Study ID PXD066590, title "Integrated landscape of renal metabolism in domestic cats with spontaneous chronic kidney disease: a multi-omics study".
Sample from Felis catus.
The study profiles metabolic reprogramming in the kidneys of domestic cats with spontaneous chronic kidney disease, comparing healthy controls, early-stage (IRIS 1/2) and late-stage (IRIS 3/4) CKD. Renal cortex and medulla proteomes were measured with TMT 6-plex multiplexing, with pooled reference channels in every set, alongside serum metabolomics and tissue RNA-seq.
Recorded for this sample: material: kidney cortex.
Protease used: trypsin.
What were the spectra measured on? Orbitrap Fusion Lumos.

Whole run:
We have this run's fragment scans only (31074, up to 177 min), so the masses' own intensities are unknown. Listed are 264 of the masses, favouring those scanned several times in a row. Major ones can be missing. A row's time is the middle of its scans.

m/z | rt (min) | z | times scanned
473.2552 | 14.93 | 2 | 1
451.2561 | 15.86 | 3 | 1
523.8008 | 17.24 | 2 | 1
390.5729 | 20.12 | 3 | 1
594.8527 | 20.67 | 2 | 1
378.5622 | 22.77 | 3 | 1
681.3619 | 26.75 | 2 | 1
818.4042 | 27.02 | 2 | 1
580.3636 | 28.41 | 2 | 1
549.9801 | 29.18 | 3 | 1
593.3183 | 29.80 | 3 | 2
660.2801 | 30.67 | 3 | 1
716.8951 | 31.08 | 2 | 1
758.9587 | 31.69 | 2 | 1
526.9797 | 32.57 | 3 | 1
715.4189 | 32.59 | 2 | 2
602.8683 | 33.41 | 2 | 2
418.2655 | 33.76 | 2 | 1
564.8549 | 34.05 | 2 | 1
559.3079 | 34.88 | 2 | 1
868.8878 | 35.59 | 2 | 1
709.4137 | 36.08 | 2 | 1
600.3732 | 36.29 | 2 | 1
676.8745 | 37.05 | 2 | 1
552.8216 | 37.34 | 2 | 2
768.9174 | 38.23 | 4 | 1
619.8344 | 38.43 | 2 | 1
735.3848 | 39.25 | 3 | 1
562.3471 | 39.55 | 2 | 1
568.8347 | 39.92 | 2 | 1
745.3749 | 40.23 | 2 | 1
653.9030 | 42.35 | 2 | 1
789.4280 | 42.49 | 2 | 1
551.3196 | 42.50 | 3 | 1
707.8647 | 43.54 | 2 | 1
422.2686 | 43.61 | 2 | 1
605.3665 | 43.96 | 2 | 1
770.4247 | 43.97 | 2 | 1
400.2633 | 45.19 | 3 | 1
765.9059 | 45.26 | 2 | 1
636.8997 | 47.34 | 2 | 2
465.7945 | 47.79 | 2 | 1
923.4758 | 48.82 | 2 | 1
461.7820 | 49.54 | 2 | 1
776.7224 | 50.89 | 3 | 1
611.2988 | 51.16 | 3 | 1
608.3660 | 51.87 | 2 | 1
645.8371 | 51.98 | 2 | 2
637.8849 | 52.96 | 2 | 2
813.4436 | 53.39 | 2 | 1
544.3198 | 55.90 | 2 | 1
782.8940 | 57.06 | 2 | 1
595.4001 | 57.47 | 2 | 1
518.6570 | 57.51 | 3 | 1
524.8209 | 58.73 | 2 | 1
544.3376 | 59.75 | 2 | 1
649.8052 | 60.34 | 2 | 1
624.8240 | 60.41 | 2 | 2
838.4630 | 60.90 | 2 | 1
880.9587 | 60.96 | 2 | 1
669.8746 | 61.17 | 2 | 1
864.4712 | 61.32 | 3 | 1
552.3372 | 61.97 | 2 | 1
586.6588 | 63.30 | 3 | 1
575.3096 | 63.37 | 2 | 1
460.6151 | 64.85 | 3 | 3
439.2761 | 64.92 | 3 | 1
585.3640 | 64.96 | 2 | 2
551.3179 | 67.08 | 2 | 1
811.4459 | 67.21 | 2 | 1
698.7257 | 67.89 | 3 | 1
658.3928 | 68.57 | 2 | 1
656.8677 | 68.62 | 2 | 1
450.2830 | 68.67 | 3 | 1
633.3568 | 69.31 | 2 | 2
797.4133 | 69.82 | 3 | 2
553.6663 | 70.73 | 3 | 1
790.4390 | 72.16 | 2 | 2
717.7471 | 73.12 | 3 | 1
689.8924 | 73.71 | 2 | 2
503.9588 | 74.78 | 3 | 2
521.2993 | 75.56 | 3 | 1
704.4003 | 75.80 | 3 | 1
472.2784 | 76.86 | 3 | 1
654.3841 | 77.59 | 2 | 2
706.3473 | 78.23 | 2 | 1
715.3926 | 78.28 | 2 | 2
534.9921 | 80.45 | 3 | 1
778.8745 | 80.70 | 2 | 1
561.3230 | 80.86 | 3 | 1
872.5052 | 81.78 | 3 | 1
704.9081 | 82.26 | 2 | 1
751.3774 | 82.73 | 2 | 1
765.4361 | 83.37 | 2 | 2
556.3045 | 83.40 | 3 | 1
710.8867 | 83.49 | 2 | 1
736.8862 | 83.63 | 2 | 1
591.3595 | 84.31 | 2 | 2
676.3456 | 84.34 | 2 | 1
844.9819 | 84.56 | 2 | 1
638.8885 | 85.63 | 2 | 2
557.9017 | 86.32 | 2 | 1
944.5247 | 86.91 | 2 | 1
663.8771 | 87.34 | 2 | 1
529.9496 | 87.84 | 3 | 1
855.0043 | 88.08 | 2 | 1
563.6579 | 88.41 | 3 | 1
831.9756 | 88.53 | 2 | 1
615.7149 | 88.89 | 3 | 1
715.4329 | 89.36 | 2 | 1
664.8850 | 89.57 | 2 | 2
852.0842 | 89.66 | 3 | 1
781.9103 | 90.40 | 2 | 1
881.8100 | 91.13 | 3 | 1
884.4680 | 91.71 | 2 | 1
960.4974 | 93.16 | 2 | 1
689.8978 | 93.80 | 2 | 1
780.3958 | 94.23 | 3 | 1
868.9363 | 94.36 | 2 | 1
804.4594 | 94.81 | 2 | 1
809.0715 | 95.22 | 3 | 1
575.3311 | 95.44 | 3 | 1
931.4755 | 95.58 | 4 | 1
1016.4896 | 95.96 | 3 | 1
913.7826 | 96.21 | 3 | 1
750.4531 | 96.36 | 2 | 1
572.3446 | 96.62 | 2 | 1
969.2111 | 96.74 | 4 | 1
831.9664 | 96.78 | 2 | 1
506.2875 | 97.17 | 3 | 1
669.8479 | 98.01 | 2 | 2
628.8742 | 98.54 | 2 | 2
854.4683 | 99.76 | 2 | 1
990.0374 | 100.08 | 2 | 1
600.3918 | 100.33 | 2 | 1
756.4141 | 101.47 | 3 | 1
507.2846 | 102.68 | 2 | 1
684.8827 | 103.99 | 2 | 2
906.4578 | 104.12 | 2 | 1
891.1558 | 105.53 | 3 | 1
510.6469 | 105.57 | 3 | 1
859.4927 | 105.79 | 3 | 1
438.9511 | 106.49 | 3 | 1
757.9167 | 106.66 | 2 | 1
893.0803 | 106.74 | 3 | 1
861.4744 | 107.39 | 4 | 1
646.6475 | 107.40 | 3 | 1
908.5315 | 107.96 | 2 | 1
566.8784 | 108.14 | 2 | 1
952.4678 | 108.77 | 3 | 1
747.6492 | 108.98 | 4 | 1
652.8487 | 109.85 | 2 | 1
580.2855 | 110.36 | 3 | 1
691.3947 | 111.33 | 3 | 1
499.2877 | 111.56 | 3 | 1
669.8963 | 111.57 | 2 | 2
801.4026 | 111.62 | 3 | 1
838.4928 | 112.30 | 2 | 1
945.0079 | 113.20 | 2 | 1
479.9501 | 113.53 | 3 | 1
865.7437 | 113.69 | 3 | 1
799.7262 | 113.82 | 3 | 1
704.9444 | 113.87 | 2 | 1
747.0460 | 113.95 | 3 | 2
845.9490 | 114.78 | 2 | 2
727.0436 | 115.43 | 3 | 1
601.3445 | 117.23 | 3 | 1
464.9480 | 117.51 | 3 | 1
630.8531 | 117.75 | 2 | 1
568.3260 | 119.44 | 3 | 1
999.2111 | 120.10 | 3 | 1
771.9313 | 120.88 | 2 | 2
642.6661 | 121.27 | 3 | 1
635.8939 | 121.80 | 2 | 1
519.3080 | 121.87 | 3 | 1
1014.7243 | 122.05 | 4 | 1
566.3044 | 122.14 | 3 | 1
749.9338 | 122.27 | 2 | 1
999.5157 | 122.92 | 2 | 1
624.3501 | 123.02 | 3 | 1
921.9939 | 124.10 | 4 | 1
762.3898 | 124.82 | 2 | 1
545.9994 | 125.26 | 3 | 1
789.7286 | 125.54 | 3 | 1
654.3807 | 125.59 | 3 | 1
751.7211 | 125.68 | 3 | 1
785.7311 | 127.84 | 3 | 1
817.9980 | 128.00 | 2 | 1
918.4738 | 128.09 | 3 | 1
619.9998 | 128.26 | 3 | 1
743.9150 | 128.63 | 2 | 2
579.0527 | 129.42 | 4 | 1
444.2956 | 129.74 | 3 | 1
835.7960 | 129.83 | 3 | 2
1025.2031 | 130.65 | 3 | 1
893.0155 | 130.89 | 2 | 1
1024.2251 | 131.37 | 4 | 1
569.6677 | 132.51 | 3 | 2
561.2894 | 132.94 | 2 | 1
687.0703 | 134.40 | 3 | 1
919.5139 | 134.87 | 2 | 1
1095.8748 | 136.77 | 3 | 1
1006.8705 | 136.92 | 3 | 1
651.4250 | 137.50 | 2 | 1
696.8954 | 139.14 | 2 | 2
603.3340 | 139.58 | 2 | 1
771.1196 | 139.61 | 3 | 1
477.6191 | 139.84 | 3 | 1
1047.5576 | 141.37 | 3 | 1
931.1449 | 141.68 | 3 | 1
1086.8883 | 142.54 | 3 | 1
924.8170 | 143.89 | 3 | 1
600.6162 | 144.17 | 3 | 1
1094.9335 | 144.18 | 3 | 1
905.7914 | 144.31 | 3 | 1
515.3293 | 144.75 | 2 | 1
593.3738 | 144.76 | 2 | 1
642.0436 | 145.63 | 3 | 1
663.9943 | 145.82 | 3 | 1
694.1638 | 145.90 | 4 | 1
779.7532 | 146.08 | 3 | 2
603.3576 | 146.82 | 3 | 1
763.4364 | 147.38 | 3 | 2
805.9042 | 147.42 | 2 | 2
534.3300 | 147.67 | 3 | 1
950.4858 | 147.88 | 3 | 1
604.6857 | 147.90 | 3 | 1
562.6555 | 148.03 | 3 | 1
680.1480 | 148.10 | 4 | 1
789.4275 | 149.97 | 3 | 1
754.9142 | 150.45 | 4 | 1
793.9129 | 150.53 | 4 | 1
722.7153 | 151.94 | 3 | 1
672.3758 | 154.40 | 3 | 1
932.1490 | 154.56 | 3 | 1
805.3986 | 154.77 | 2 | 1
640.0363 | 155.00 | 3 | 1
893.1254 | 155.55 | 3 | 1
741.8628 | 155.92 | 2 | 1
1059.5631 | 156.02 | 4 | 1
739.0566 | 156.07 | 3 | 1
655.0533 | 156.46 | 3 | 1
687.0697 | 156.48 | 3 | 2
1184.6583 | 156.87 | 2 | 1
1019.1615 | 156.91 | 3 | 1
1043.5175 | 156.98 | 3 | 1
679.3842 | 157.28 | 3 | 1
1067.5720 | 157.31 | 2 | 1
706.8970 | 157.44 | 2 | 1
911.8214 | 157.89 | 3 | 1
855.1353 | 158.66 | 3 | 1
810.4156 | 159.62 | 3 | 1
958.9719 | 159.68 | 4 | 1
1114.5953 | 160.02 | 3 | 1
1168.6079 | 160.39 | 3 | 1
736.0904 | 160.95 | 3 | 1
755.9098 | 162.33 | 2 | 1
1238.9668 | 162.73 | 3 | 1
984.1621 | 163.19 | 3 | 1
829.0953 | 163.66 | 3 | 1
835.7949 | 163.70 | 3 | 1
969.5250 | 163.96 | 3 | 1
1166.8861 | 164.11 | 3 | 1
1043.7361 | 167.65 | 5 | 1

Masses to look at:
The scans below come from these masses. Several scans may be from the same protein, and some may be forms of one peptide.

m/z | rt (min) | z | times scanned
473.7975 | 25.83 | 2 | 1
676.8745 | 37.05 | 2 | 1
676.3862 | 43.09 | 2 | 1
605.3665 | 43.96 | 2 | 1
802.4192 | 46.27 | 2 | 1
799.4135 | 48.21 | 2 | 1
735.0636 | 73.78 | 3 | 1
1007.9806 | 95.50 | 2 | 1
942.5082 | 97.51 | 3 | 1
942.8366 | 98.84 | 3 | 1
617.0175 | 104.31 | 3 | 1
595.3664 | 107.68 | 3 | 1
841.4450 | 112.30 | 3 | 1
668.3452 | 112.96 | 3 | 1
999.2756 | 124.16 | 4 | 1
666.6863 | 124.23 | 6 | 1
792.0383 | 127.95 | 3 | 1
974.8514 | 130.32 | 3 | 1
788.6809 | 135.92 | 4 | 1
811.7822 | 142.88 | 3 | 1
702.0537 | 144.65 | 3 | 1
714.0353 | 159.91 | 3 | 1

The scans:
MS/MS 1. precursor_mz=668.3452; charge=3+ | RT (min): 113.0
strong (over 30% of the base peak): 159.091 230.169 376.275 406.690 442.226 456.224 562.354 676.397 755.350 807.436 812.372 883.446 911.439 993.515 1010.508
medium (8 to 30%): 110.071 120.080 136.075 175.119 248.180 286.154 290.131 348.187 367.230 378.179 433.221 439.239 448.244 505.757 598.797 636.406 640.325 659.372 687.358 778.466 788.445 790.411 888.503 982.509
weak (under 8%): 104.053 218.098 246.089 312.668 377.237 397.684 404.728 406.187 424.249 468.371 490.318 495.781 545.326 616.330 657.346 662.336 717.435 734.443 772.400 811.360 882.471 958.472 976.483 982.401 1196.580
Peak assignments: 376.275 -> y1+, 562.354 -> y2+, 676.397 -> y3+, 807.436 -> y4+, 993.515 -> y5+, 367.230 -> b1+, 424.249 -> b2+, 640.325 -> b4+, 755.350 -> b5+, 378.179 -> b5++, 812.372 -> b6+, 406.690 -> b6++, 911.439 -> b7+, 456.224 -> b7++, 1010.508 -> b8+, 505.757 -> b8++, 1196.580 -> b9+, 598.797 -> b9++, 545.326 -> y2-NH3+, 659.372 -> y3-NH3+, 790.411 -> y4-NH3+, 976.483 -> y5-NH3+, 616.330 -> y8-NH3++, 397.684 -> b6-H2O++, 883.446 -> a7+, 982.509 -> a8+, 662.336 -> prec-H2O+++, 246.089 -> int(MN), 286.154 -> int(VW), 104.053 -> M immonium, 110.071 -> H immonium, 159.091 -> W immonium, 230.169 -> whole tag
Hits:
1. (tmt)-HGTDDGVVWMNWK(tmt) 0.99
From: Fibrinogen beta chain (FGB, A0ABI7Z0Z5)

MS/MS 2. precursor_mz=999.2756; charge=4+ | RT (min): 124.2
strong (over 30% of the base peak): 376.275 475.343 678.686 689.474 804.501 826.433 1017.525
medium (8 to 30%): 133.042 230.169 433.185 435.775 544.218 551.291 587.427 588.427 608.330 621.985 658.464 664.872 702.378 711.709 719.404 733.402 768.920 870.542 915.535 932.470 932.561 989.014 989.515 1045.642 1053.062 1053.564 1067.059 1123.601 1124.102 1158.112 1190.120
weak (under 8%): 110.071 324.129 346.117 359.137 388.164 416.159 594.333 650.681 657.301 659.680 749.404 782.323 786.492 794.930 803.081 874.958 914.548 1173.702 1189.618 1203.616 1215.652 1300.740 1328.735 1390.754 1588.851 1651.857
Peak assignments: 376.275 -> y1+, 475.343 -> y2+, 588.427 -> y3+, 689.474 -> y4+, 804.501 -> y5+, 932.561 -> y6+, 1045.642 -> y7+, 1173.702 -> y8+, 1390.754 -> y10+, 1588.851 -> y12+, 794.930 -> y12++, 587.427 -> b1+, 658.464 -> b2+, 870.542 -> b4+, 435.775 -> b4++, 1215.652 -> b8+, 608.330 -> b8++, 1328.735 -> b9+, 664.872 -> b9++, 733.402 -> b10++, 768.920 -> b11++, 1651.857 -> b12+, 826.433 -> b12++, 551.291 -> b12+++, 874.958 -> b13++, 932.470 -> b14++, 621.985 -> b14+++, 989.014 -> b15++, 659.680 -> b15+++, 1017.525 -> b16++, 678.686 -> b16+++, 1067.059 -> b17++, 711.709 -> b17+++, 1123.601 -> b18++, 749.404 -> b18+++, 1203.616 -> b19++, 786.492 -> y5-H2O+, 914.548 -> y6-H2O+, 915.535 -> y6-NH3+, 1300.740 -> a9+, 324.129 -> int(HAD), 346.117 -> int(GC(cam)Q), 359.137 -> int(C(cam)PT), 388.164 -> int(GGC(cam)L), 416.159 -> int(C(cam)PTG), 544.218 -> int(PTGC(cam)Q), 657.301 -> int(PTGC(cam)QL), 110.071 -> H immonium, 133.042 -> C(cam) immonium, 230.169 -> whole tag, 989.515 -> b15++ isotope, 1124.102 -> b18++ isotope
Hits:
1. (tmt)-K(tmt)APDAGGC(cam)LHADPDLGVLC(cam)PTGC(cam)QLQDTLVK(tmt) 0.99
From: Fibrinogen beta chain (FGB, A0ABI7Z0Z5)

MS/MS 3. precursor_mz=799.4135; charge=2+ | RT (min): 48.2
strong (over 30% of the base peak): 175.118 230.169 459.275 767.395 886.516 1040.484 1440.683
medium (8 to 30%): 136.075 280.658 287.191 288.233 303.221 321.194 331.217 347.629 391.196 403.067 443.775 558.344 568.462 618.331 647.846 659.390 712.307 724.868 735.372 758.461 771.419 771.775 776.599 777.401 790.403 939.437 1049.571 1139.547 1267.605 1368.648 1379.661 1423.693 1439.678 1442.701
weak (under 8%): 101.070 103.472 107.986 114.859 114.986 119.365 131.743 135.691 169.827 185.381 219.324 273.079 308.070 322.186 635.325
Peak assignments: 175.118 -> y1+, 712.307 -> y5+, 939.437 -> y7+, 1040.484 -> y8+, 1139.547 -> y9+, 1267.605 -> y10+, 331.217 -> b1+, 459.275 -> b2+, 558.344 -> b3+, 659.390 -> b4+, 758.461 -> b5+, 886.516 -> b6+, 1049.571 -> b7+, 1423.693 -> b10+, 303.221 -> a1+, 790.403 -> prec-H2O++, 391.196 -> int(VQY), 101.070 -> Q immonium, 136.075 -> Y immonium, 230.169 -> whole tag
Hits:
1. (tmt)-TQVTVQYMQDR 0.99
From: S-adenosylmethionine synthase (MAT2A, A0ABI7W138)

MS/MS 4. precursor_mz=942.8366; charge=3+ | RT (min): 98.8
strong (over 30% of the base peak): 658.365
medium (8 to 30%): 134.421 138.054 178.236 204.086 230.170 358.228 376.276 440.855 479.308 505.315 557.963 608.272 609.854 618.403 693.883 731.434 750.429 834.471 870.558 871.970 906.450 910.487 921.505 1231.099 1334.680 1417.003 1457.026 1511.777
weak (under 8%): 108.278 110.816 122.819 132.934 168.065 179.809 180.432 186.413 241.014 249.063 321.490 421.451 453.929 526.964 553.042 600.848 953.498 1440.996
Peak assignments: 376.276 -> y1+, 505.315 -> y2+, 618.403 -> y3+, 834.471 -> y5+, 921.505 -> y6+, 1511.777 -> y11+, 358.228 -> b1+, 479.308 -> b4++, 600.848 -> b6++, 658.365 -> b7++, 693.883 -> b8++, 750.429 -> b9++, 871.970 -> b11++, 953.498 -> b12++, 230.170 -> whole tag
Hits:
1. (tmt)-QIK(tmt)ENEN(deam)AINEYSSELEK(tmt) 0.95
From: Fibrinogen beta chain (FGB, A0ABI7Z0Z5)

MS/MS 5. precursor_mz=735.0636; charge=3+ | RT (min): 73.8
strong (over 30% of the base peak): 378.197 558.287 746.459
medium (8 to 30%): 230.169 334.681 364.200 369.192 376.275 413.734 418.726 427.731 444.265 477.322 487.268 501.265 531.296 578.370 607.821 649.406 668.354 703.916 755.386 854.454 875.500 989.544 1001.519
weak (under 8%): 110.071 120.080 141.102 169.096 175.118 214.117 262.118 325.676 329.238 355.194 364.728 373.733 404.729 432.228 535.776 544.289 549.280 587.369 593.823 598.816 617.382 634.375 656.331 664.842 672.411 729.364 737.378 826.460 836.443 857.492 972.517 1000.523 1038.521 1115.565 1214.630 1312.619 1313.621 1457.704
Peak assignments: none
Hits: unknown

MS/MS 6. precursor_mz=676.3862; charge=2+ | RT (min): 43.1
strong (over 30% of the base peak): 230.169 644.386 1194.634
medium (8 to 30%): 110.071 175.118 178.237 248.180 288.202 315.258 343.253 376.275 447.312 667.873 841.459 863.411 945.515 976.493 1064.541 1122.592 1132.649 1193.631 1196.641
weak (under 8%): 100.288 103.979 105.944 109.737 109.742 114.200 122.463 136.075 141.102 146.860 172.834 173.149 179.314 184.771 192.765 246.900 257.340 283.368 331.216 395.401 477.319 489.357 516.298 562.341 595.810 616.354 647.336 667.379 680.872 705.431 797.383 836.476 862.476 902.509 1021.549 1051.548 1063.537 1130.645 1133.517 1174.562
Peak assignments: 376.275 -> y1+, 489.357 -> y2+, 705.431 -> y4+, 836.476 -> y5+, 1021.549 -> y7+, 331.216 -> b1+, 516.298 -> b3+, 647.336 -> b4+, 863.411 -> b6+, 976.493 -> b7+, 667.379 -> prec-H2O++, 667.873 -> prec-NH3++, 230.169 -> whole tag
Hits:
1. (tmt)-TNAMSEIK(tmt) 0.98
From: Drebrin like (A0ABI7X5Z9)

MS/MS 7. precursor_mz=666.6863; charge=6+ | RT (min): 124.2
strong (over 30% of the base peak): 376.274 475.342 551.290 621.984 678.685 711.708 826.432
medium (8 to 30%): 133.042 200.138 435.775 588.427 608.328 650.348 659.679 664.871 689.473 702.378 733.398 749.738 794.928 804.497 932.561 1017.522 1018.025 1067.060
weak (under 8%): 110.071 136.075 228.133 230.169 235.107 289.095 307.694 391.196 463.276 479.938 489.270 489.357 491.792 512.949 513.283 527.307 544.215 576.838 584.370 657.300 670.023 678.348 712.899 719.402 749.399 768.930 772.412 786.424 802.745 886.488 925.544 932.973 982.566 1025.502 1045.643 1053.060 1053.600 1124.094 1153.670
Peak assignments: 376.274 -> y1+, 475.342 -> y2+, 588.427 -> y3+, 689.473 -> y4+, 804.497 -> y5+, 932.561 -> y6+, 1045.643 -> y7+, 794.928 -> y12++, 435.775 -> b4++, 608.328 -> b8++, 664.871 -> b9++, 733.398 -> b10++, 489.270 -> b10+++, 512.949 -> b11+++, 826.432 -> b12++, 551.290 -> b12+++, 621.984 -> b14+++, 659.679 -> b15+++, 1017.522 -> b16++, 678.685 -> b16+++, 1067.060 -> b17++, 711.708 -> b17+++, 749.399 -> b18+++, 802.745 -> b19+++, 289.095 -> int(C(cam)Q), 544.215 -> int(PTGC(cam)Q), 657.300 -> int(PTGC(cam)QL), 110.071 -> H immonium, 133.042 -> C(cam) immonium, 230.169 -> whole tag, 513.283 -> b11+++ isotope, 749.738 -> b18+++ isotope, 1018.025 -> b16++ isotope
Hits:
1. (tmt)-K(tmt)APDAGGC(cam)LHADPDLGVLC(cam)PTGC(cam)QLQDTLVK(tmt) selected as M+1 0.99
From: Fibrinogen beta chain (FGB, A0ABI7Z0Z5)

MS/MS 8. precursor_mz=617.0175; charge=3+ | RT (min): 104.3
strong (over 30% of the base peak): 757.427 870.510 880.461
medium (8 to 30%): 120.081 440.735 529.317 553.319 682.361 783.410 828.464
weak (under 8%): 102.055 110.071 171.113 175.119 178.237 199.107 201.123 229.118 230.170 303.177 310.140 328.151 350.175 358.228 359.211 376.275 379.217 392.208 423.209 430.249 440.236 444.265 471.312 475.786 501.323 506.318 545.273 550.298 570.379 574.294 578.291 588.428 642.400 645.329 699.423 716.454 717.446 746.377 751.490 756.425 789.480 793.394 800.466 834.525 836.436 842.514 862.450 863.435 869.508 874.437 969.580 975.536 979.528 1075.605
Peak assignments: 175.119 -> y1+, 303.177 -> y2+, 440.236 -> y3+, 553.319 -> y4+, 682.361 -> y5+, 783.410 -> y6+, 392.208 -> y6++, 880.461 -> y7+, 440.735 -> y7++, 979.528 -> y8+, 359.211 -> b1+, 430.249 -> b2+, 529.317 -> b3+, 642.400 -> b4+, 757.427 -> b5+, 870.510 -> b6+, 969.580 -> b7+, 423.209 -> y3-NH3+, 862.450 -> y7-H2O+, 863.435 -> y7-NH3+, 501.323 -> a3+, 842.514 -> a6+, 171.113 -> int(AV), 199.107 -> int(PT), 201.123 -> int(LD-CO), 229.118 -> int(LD), 310.140 -> int(PTE-H2O), 328.151 -> int(PTE), 578.291 -> int(PTEIH), 102.055 -> E immonium, 110.071 -> H immonium, 230.170 -> whole tag
Hits:
1. (tmt)-EAVLDIVPTEIHQR 0.99
From: Fructose-1,6-bisphosphatase 1 (FBP1, A0ABI7WF20)
Likely interfering peptide: (tmt)-QLVEEFQTAGGVGER/3 at m/z 616.99, with 471.312 -> b2+, 570.379 -> b3+, 574.294 -> y6+, 645.329 -> y7+, 699.423 -> b4+, 746.377 -> y8+, 828.464 -> b5+, 874.437 -> y9+, 975.536 -> b6+

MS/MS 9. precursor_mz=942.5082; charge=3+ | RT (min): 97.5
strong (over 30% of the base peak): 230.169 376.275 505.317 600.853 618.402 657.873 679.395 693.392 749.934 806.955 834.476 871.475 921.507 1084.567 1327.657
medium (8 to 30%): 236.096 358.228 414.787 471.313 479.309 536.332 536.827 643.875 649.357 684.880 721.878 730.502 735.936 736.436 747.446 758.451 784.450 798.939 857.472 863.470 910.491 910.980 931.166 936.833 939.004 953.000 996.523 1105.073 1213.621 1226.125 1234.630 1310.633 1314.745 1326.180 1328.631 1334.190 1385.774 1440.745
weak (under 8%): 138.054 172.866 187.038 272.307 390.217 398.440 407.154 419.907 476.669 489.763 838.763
Against scan 4, the neutral mass is about 0.99 Da lighter. The peaks in common include that scan's b1+, b4++, b6++, y1+, y2+, y3+, y5+ and y6+. Moved by the same mass, divided by the ion's charge: scan 4's b7++ to 657.873, b8++ to 693.392, b9++ to 749.934, b11++ to 871.475, b12++ to 953.000.
Peak assignments: 376.275 -> y1+, 505.317 -> y2+, 618.402 -> y3+, 747.446 -> y4+, 834.476 -> y5+, 921.507 -> y6+, 1084.567 -> y7+, 1213.621 -> y8+, 1327.657 -> y9+, 1440.745 -> y10+, 358.228 -> b1+, 471.313 -> b2+, 414.787 -> b3++, 479.309 -> b4++, 536.332 -> b5++, 600.853 -> b6++, 1314.745 -> b7+, 657.873 -> b7++, 1385.774 -> b8+, 693.392 -> b8++, 749.934 -> b9++, 806.955 -> b10++, 871.475 -> b11++, 953.000 -> b12++, 996.523 -> b13++, 1310.633 -> y9-NH3+, 1226.125 -> y17-NH3++, 649.357 -> b7-NH3++, 684.880 -> b8-NH3++, 936.833 -> prec-NH3+++, 407.154 -> int(NEY), 230.169 -> whole tag
Hits:
1. (tmt)-QIK(tmt)ENENAINEYSSELEK(tmt) 0.99
From: Fibrinogen beta chain (FGB, A0ABI7Z0Z5)

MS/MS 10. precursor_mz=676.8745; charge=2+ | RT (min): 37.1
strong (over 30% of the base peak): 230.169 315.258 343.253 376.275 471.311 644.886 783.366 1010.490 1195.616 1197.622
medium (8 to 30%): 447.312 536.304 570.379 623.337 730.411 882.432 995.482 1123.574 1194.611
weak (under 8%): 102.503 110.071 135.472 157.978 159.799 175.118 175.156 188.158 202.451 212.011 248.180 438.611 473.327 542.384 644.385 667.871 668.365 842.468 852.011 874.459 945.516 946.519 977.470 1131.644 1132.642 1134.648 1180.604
Peak assignments: 376.275 -> y1+, 536.304 -> y2+, 623.337 -> y3+, 783.366 -> y4+, 882.432 -> y5+, 1010.490 -> y6+, 343.253 -> b1+, 471.311 -> b2+, 570.379 -> b3+, 730.411 -> b4+, 977.470 -> b6+, 315.258 -> a1+, 542.384 -> a3+, 667.871 -> prec-H2O++, 668.365 -> prec-NH3++, 230.169 -> whole tag
Hits:
1. (tmt)-IQVC(cam)SC(cam)K(tmt) 0.99
From: Cadherin-13 (CDH13, A0ABI7WFR5)

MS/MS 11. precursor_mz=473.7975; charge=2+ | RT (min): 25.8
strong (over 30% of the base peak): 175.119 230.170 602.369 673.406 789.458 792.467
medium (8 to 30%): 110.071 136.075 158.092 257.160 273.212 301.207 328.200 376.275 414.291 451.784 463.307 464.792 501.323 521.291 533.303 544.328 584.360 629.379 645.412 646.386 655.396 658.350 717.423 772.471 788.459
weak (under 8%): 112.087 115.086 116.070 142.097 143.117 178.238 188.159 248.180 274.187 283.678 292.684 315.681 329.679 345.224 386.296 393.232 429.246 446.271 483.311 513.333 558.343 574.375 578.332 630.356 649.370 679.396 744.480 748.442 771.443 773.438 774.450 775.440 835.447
Peak assignments: 175.119 -> y1+, 274.187 -> y2+, 345.224 -> y3+, 446.271 -> y4+, 533.303 -> y5+, 646.386 -> y6+, 301.207 -> b1+, 414.291 -> b2+, 501.323 -> b3+, 602.369 -> b4+, 673.406 -> b5+, 772.471 -> b6+, 158.092 -> y1-NH3+, 257.160 -> y2-NH3+, 328.200 -> y3-NH3+, 429.246 -> y4-NH3+, 483.311 -> b3-H2O+, 584.360 -> b4-H2O+, 655.396 -> b5-H2O+, 273.212 -> a1+, 386.296 -> a2+, 574.375 -> a4+, 645.412 -> a5+, 744.480 -> a6+, 464.792 -> prec-H2O++, 112.087 -> R-NH3 immonium, 230.170 -> whole tag
Hits:
1. (tmt)-AISTAVR 0.99
From: Fructose-1,6-bisphosphatase 1 (FBP1, A0ABI7WF20)

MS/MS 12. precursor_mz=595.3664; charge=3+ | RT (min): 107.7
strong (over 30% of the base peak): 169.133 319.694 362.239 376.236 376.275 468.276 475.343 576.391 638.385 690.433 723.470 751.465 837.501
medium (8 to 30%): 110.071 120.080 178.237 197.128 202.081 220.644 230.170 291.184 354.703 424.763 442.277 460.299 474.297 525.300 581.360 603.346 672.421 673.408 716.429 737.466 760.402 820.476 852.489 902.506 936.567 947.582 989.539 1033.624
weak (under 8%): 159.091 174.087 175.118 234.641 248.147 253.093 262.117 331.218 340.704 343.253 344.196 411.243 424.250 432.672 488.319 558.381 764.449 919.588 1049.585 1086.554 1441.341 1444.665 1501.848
Peak assignments: 376.275 -> y1+, 475.343 -> y2+, 576.391 -> y3+, 690.433 -> y4+, 837.501 -> y5+, 936.567 -> y6+, 1033.624 -> y7+, 331.218 -> b1+, 468.276 -> b2+, 234.641 -> b2++, 581.360 -> b3+, 291.184 -> b3++, 638.385 -> b4+, 319.694 -> b4++, 751.465 -> b5+, 376.236 -> b5++, 424.763 -> b6++, 947.582 -> b7+, 474.297 -> b7++, 558.381 -> y3-H2O+, 672.421 -> y4-H2O+, 673.408 -> y4-NH3+, 820.476 -> y5-NH3+, 723.470 -> a5+, 919.588 -> a7+, 169.133 -> int(PV-CO), 197.128 -> int(PV), 262.117 -> int(FN), 344.196 -> int(PVF), 110.071 -> H immonium, 120.080 -> F immonium, 230.170 -> whole tag
Hits:
1. (tmt)-THLGLPVFNTVK(tmt) 0.99
From: Succinate--CoA ligase [ADP/GDP-forming] subunit alpha, mitochondrial (SUCLG1, A0ABI7VZX1)

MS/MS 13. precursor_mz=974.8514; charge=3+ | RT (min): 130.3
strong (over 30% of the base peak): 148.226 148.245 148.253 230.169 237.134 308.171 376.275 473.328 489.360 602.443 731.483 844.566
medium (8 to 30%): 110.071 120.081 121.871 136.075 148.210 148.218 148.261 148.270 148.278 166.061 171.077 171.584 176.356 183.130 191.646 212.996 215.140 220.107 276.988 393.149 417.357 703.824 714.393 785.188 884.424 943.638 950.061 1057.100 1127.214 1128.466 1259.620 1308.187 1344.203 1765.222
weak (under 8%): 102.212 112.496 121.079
Peak assignments: 376.275 -> y1+, 489.360 -> y2+, 602.443 -> y3+, 731.483 -> y4+, 844.566 -> y5+, 943.638 -> y6+, 1057.100 -> y16++, 1308.187 -> y20++, 237.134 -> b2+, 308.171 -> b3+, 703.824 -> b12++, 110.071 -> H immonium, 230.169 -> whole tag
Hits:
1. VHAVQC(cam)DVRDPEMVQNTVLELIK(tmt) 0.90
From: 2,4-dienoyl-CoA reductase 1 (NADK, A0ABI7YMC4)

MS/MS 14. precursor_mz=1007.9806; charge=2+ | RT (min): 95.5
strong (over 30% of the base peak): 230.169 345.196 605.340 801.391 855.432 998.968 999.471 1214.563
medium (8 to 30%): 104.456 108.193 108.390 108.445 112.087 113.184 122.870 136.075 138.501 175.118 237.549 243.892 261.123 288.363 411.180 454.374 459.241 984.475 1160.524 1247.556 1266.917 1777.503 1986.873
Peak assignments: 175.118 -> y1+, 605.340 -> y5+, 855.432 -> y7+, 984.475 -> y8+, 1214.563 -> y10+, 345.196 -> b1+, 459.241 -> b2+, 801.391 -> b6+, 1160.524 -> b9+, 1247.556 -> b10+, 998.968 -> prec-H2O++, 999.471 -> prec-NH3++, 261.123 -> int(YP), 112.087 -> R-NH3 immonium, 136.075 -> Y immonium, 230.169 -> whole tag
Hits:
1. (tmt)-DNGGLDTEESYPYLGR 0.99
From: Cathepsin L1 (LOC101086605, A0ABI7WP54)

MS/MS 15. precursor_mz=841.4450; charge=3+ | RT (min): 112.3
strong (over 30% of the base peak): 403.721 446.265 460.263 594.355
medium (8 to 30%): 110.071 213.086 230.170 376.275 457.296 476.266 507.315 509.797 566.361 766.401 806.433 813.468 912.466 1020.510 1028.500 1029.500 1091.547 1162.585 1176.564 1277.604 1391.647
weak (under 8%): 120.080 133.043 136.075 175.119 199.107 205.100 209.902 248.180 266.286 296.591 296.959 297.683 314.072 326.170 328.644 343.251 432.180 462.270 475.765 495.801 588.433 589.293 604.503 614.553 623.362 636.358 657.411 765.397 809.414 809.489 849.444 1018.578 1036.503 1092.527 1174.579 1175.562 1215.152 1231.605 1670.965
Peak assignments: 175.119 -> y1+, 589.293 -> y5+, 849.444 -> y7+, 1020.510 -> y9+, 1091.547 -> y10+, 1162.585 -> y11+, 1277.604 -> y12+, 1391.647 -> y13+, 457.296 -> b3+, 594.355 -> b4+, 297.683 -> b4++, 806.433 -> b6+, 403.721 -> b6++, 460.263 -> b7++, 1018.578 -> b8+, 509.797 -> b8++, 623.362 -> b10++, 566.361 -> a4+, 199.107 -> int(PT), 213.086 -> int(PD), 326.170 -> int(PDI), 110.071 -> H immonium, 120.080 -> F immonium, 230.170 -> whole tag
Hits:
1. (tmt)-VAGHPDIVINN(deam)AAGNFISPTER 0.40
From: 2,4-dienoyl-CoA reductase 1 (NADK, A0ABI7YMC4), if the peptide is right

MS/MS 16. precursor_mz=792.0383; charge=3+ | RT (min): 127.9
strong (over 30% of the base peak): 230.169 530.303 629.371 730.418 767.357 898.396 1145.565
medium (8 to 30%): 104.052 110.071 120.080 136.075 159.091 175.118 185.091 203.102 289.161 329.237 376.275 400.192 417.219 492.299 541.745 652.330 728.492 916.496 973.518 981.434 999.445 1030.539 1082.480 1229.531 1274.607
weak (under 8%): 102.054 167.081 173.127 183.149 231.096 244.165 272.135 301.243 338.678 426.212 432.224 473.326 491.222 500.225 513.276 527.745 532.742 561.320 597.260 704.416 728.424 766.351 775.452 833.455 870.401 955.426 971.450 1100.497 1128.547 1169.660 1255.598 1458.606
Peak assignments: 175.118 -> y1+, 289.161 -> y2+, 417.219 -> y3+, 530.303 -> y4+, 629.371 -> y5+, 730.418 -> y6+, 916.496 -> y7+, 973.518 -> y8+, 1030.539 -> y9+, 1145.565 -> y10+, 1274.607 -> y11+, 329.237 -> b1+, 492.299 -> b2+, 652.330 -> b3+, 767.357 -> b4+, 898.396 -> b5+, 999.445 -> b6+, 1100.497 -> b7+, 1229.531 -> b8+, 1458.606 -> b11+, 272.135 -> y2-NH3+, 400.192 -> y3-NH3+, 513.276 -> y4-NH3+, 1128.547 -> y10-NH3+, 981.434 -> b6-H2O+, 1082.480 -> b7-H2O+, 301.243 -> a1+, 870.401 -> a5+, 971.450 -> a6+, 185.091 -> int(TT-H2O), 203.102 -> int(TT), 231.096 -> int(TE), 102.054 -> E immonium, 104.052 -> M immonium, 136.075 -> Y immonium, 159.091 -> W immonium, 230.169 -> whole tag
Hits:
1. (tmt)-VYC(cam)DMTTEN(deam)GGWTVIQNR 0.99
From: Fibrinogen beta chain (FGB, A0ABI7Z0Z5)

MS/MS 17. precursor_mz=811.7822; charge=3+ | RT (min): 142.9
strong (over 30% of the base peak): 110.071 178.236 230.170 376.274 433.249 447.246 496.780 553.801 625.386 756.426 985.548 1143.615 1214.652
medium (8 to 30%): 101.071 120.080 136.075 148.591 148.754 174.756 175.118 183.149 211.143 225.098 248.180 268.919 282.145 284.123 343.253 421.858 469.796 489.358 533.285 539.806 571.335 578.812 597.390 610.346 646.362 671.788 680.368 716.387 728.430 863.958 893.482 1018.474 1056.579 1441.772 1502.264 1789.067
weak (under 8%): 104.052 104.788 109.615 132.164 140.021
Peak assignments: 175.118 -> y1+, 533.285 -> y4+, 985.548 -> y8+, 1056.579 -> y9+, 1143.615 -> y10+, 1214.652 -> y11+, 1441.772 -> y13+, 343.253 -> b1+, 625.386 -> b4+, 756.426 -> b5+, 893.482 -> b6+, 447.246 -> b6++, 496.780 -> b7++, 553.801 -> b8++, 610.346 -> b9++, 680.368 -> b11-H2O++, 716.387 -> b12-NH3++, 597.390 -> a4+, 728.430 -> a5+, 183.149 -> int(PL-CO), 211.143 -> int(PL), 101.071 -> Q immonium, 104.052 -> M immonium, 110.071 -> H immonium, 230.170 -> whole tag
Hits:
1. (tmt)-LGPQMHVNLASAPLLEQVMR 0.99
From: Cytochrome P450 family 27 subfamily A member 1 (CYP27A1, A0ABI7YXW6)

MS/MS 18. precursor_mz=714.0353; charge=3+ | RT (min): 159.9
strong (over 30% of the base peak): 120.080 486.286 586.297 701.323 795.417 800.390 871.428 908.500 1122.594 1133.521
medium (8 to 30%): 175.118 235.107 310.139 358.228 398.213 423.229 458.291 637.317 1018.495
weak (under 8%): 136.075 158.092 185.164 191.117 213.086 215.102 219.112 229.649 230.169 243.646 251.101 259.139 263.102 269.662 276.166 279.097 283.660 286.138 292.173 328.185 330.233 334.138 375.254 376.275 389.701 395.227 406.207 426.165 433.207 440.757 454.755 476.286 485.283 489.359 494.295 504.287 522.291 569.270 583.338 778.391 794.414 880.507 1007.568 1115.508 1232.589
Peak assignments: 175.118 -> y1+, 276.166 -> y2+, 423.229 -> y3+, 586.297 -> y4+, 701.323 -> y5+, 800.390 -> y6+, 871.428 -> y7+, 1018.495 -> y8+, 1133.521 -> y9+, 1232.589 -> y10+, 358.228 -> b1+, 486.286 -> b2+, 583.338 -> b3+, 795.417 -> b5+, 908.500 -> b6+, 1007.568 -> b7+, 1122.594 -> b8+, 158.092 -> y1-NH3+, 259.139 -> y2-NH3+, 406.207 -> y3-NH3+, 569.270 -> y4-NH3+, 1115.508 -> y9-H2O+, 778.391 -> b5-NH3+, 330.233 -> a1+, 458.291 -> a2+, 880.507 -> a6+, 191.117 -> int(FA-CO), 213.086 -> int(PD), 215.102 -> int(VD), 219.112 -> int(FA), 235.107 -> int(DF-CO), 251.101 -> int(DY-CO), 263.102 -> int(DF), 279.097 -> int(DY), 286.138 -> int(AVD), 310.139 -> int(PPD), 328.185 -> int(DLV), 334.138 -> int(DFA), 426.165 -> int(DYF), 433.207 -> int(VDFA), 522.291 -> int(PPDLV), 637.317 -> int(PPDLVD), 120.080 -> F immonium, 136.075 -> Y immonium, 230.169 -> whole tag
Hits:
1. (tmt)-QQPPDLVDFAVDYFTR 0.99
From: cAMP-dependent protein kinase type II-alpha regulatory subunit (PRKAR2A, A0ABI8AAM4)

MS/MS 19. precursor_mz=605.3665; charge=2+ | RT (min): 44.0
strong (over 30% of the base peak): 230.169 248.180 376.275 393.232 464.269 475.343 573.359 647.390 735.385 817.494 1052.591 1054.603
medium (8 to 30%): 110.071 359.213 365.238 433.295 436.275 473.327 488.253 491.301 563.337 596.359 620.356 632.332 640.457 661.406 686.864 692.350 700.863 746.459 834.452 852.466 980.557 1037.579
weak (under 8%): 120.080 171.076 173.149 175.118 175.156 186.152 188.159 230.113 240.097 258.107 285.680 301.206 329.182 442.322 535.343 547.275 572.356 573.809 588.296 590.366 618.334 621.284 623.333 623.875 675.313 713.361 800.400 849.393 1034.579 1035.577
Peak assignments: 376.275 -> y1+, 475.343 -> y2+, 590.366 -> y3+, 647.390 -> y4+, 746.459 -> y5+, 817.494 -> y6+, 393.232 -> b1+, 464.269 -> b2+, 563.337 -> b3+, 620.356 -> b4+, 735.385 -> b5+, 834.452 -> b6+, 572.356 -> y3-H2O+, 365.238 -> a1+, 436.275 -> a2+, 535.343 -> a3+, 596.359 -> prec-H2O++, 230.169 -> whole tag
Hits:
1. (tmt)-YAVGDVK(tmt) 0.99
From: cAMP-dependent protein kinase type II-alpha regulatory subunit (PRKAR2A, A0ABI8AAM4)

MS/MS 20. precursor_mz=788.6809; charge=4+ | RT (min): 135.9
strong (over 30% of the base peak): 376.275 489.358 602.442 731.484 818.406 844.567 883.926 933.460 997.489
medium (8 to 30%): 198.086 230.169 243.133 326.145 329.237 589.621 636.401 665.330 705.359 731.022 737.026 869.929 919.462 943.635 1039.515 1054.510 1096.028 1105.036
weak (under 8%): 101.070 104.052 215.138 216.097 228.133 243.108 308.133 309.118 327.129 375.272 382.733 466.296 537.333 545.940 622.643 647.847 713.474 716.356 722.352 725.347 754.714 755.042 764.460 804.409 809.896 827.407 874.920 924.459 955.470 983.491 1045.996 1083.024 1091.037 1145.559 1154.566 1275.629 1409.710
Compared with scan 13, the neutral mass is about 229.16 Da heavier. Recurring here: that scan's y1+, y2+, y3+, y4+, y5+ and y6+. Moved by the same mass, divided by the ion's charge: that scan's b2+ to 466.296, b3+ to 537.333, b12++ to 818.406.
Peak assignments: 376.275 -> y1+, 489.358 -> y2+, 602.442 -> y3+, 731.484 -> y4+, 844.567 -> y5+, 943.635 -> y6+, 329.237 -> b1+, 466.296 -> b2+, 537.333 -> b3+, 636.401 -> b4+, 764.460 -> b5+, 382.733 -> b5++, 1039.515 -> b7+, 647.847 -> b9++, 1409.710 -> b10+, 705.359 -> b10++, 818.406 -> b12++, 545.940 -> b12+++, 883.926 -> b13++, 589.621 -> b13+++, 933.460 -> b14++, 622.643 -> b14+++, 997.489 -> b15++, 665.330 -> b15+++, 1054.510 -> b16++, 1105.036 -> b17++, 737.026 -> b17+++, 1154.566 -> b18++, 1275.629 -> b20++, 713.474 -> y4-H2O+, 809.896 -> b12-NH3++, 874.920 -> b13-H2O++, 924.459 -> b14-H2O++, 1045.996 -> b16-NH3++, 1096.028 -> b17-H2O++, 1145.559 -> b18-H2O++, 198.086 -> int(NT-H2O), 215.138 -> int(LE-CO), 216.097 -> int(NT), 228.133 -> int(VQ), 243.108 -> int(QN), 243.133 -> int(LE), 101.070 -> Q immonium, 104.052 -> M immonium, 230.169 -> whole tag
Hits:
1. (tmt)-VHAVQC(cam)DVRDPEMVQNTVLELIK(tmt) 0.99
From: 2,4-dienoyl-CoA reductase 1 (NADK, A0ABI7YMC4)

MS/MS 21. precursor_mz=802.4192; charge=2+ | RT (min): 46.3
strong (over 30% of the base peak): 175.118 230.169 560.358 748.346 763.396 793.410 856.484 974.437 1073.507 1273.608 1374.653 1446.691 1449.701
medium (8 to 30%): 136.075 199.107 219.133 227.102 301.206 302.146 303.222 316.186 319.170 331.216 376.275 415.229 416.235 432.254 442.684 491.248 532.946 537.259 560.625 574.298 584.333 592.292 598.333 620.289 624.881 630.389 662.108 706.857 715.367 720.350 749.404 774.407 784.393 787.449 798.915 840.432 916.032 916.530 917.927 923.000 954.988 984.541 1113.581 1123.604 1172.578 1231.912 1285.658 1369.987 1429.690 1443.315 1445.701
Peak assignments: 175.118 -> y1+, 319.170 -> y3+, 432.254 -> y4+, 630.389 -> y6+, 856.484 -> y8+, 984.541 -> y9+, 1113.581 -> y10+, 1273.608 -> y11+, 331.216 -> b1+, 491.248 -> b2+, 620.289 -> b3+, 748.346 -> b4+, 974.437 -> b6+, 1073.507 -> b7+, 1172.578 -> b8+, 1285.658 -> b9+, 302.146 -> y3-NH3+, 415.229 -> y4-NH3+, 303.222 -> a1+, 592.292 -> a3+, 720.350 -> a4+, 793.410 -> prec-H2O++, 230.169 -> whole tag
Hits:
1. (tmt)-TC(cam)EQPEVVLGSR 0.99
From: Drebrin like (A0ABI7X5Z9)

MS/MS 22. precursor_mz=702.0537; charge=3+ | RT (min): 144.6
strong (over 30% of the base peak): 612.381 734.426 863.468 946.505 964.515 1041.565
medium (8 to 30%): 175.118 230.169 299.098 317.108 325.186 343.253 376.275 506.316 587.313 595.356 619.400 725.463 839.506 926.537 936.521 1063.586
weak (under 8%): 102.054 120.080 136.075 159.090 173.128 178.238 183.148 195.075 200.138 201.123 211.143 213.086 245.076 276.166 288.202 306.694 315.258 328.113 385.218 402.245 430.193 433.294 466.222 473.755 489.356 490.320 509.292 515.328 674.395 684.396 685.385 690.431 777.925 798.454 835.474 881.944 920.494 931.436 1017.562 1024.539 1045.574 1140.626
Peak assignments: 175.118 -> y1+, 288.202 -> y2+, 402.245 -> y3+, 515.328 -> y4+, 612.381 -> y5+, 306.694 -> y5++, 725.463 -> y6+, 839.506 -> y7+, 926.537 -> y8+, 1041.565 -> y9+, 1140.626 -> y10+, 343.253 -> b1+, 506.316 -> b2+, 619.400 -> b3+, 734.426 -> b4+, 863.468 -> b5+, 964.515 -> b6+, 1063.586 -> b7+, 385.218 -> y3-NH3+, 595.356 -> y5-NH3+, 1024.539 -> y9-NH3+, 946.505 -> b6-H2O+, 1045.574 -> b7-H2O+, 315.258 -> a1+, 835.474 -> a5+, 936.521 -> a6+, 173.128 -> int(TV-CO), 183.148 -> int(IP-CO), 201.123 -> int(TV), 211.143 -> int(IP), 245.076 -> int(DE), 299.098 -> int(N(deam)SN-H2O), 317.108 -> int(N(deam)SN), 325.186 -> int(NIP), 430.193 -> int(N(deam)SNI), 102.054 -> E immonium, 136.075 -> Y immonium, 230.169 -> whole tag
Hits:
1. (tmt)-LYIDETVN(deam)SNIPINLR 0.99
From: Fibrinogen beta chain (FGB, A0ABI7Z0Z5)

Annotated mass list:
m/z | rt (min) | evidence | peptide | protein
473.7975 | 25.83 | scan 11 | (tmt)-AISTAVR | FBP1
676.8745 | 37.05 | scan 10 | (tmt)-IQVC(cam)SC(cam)K(tmt) | CDH13
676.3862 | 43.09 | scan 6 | (tmt)-TNAMSEIK(tmt) | Drebrin like (A0ABI7X5Z9)
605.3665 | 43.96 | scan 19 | (tmt)-YAVGDVK(tmt) | PRKAR2A
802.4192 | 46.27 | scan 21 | (tmt)-TC(cam)EQPEVVLGSR | Drebrin like (A0ABI7X5Z9)
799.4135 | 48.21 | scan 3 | (tmt)-TQVTVQYMQDR | MAT2A
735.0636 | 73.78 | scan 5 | no label | -
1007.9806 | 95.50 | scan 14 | (tmt)-DNGGLDTEESYPYLGR | Cathepsin L1 (A0ABI7WP54)
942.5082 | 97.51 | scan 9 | (tmt)-QIK(tmt)ENENAINEYSSELEK(tmt) | FGB
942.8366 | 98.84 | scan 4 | (tmt)-QIK(tmt)ENEN(deam)AINEYSSELEK(tmt) | FGB
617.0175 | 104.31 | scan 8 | (tmt)-EAVLDIVPTEIHQR | FBP1
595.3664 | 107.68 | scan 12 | (tmt)-THLGLPVFNTVK(tmt) | SUCLG1
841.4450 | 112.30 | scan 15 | (tmt)-VAGHPDIVINN(deam)AAGNFISPTER (only a guess) | NADK, if the peptide is right
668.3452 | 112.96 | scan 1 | (tmt)-HGTDDGVVWMNWK(tmt) | FGB
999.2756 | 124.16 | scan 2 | (tmt)-K(tmt)APDAGGC(cam)LHADPDLGVLC(cam)PTGC(cam)QLQDTLVK(tmt) | FGB
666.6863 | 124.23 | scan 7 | (tmt)-K(tmt)APDAGGC(cam)LHADPDLGVLC(cam)PTGC(cam)QLQDTLVK(tmt) selected as M+1 | FGB
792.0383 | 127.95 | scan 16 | (tmt)-VYC(cam)DMTTEN(deam)GGWTVIQNR | FGB
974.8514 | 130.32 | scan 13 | VHAVQC(cam)DVRDPEMVQNTVLELIK(tmt) | NADK
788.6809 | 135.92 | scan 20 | (tmt)-VHAVQC(cam)DVRDPEMVQNTVLELIK(tmt) | NADK
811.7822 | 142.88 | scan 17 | (tmt)-LGPQMHVNLASAPLLEQVMR | CYP27A1
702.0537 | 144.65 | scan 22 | (tmt)-LYIDETVN(deam)SNIPINLR | FGB
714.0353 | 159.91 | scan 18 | (tmt)-QQPPDLVDFAVDYFTR | PRKAR2A

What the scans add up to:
- Scans 1, 2, 4, 7, 9, 16 and 22: 5 peptides of Fibrinogen beta chain (FGB, A0ABI7Z0Z5). These scans cover residues 128-158, 201-218, 221-236, 308-325 and 499-511 of its 531 residues.
- Scans 6 and 21: 2 peptides of Drebrin like (A0ABI7X5Z9). These scans cover residues 270-277 and 342-353 of its 536 residues.
- Scans 8 and 11: 2 peptides of Fructose-1,6-bisphosphatase 1 (FBP1, A0ABI7WF20). These scans cover residues 44-50 and 301-314 of its 338 residues.
- Scans 18 and 19: 2 peptides of cAMP-dependent protein kinase type II-alpha regulatory subunit (PRKAR2A, A0ABI8AAM4). These scans cover residues 24-39 and 349-355 of its 401 residues.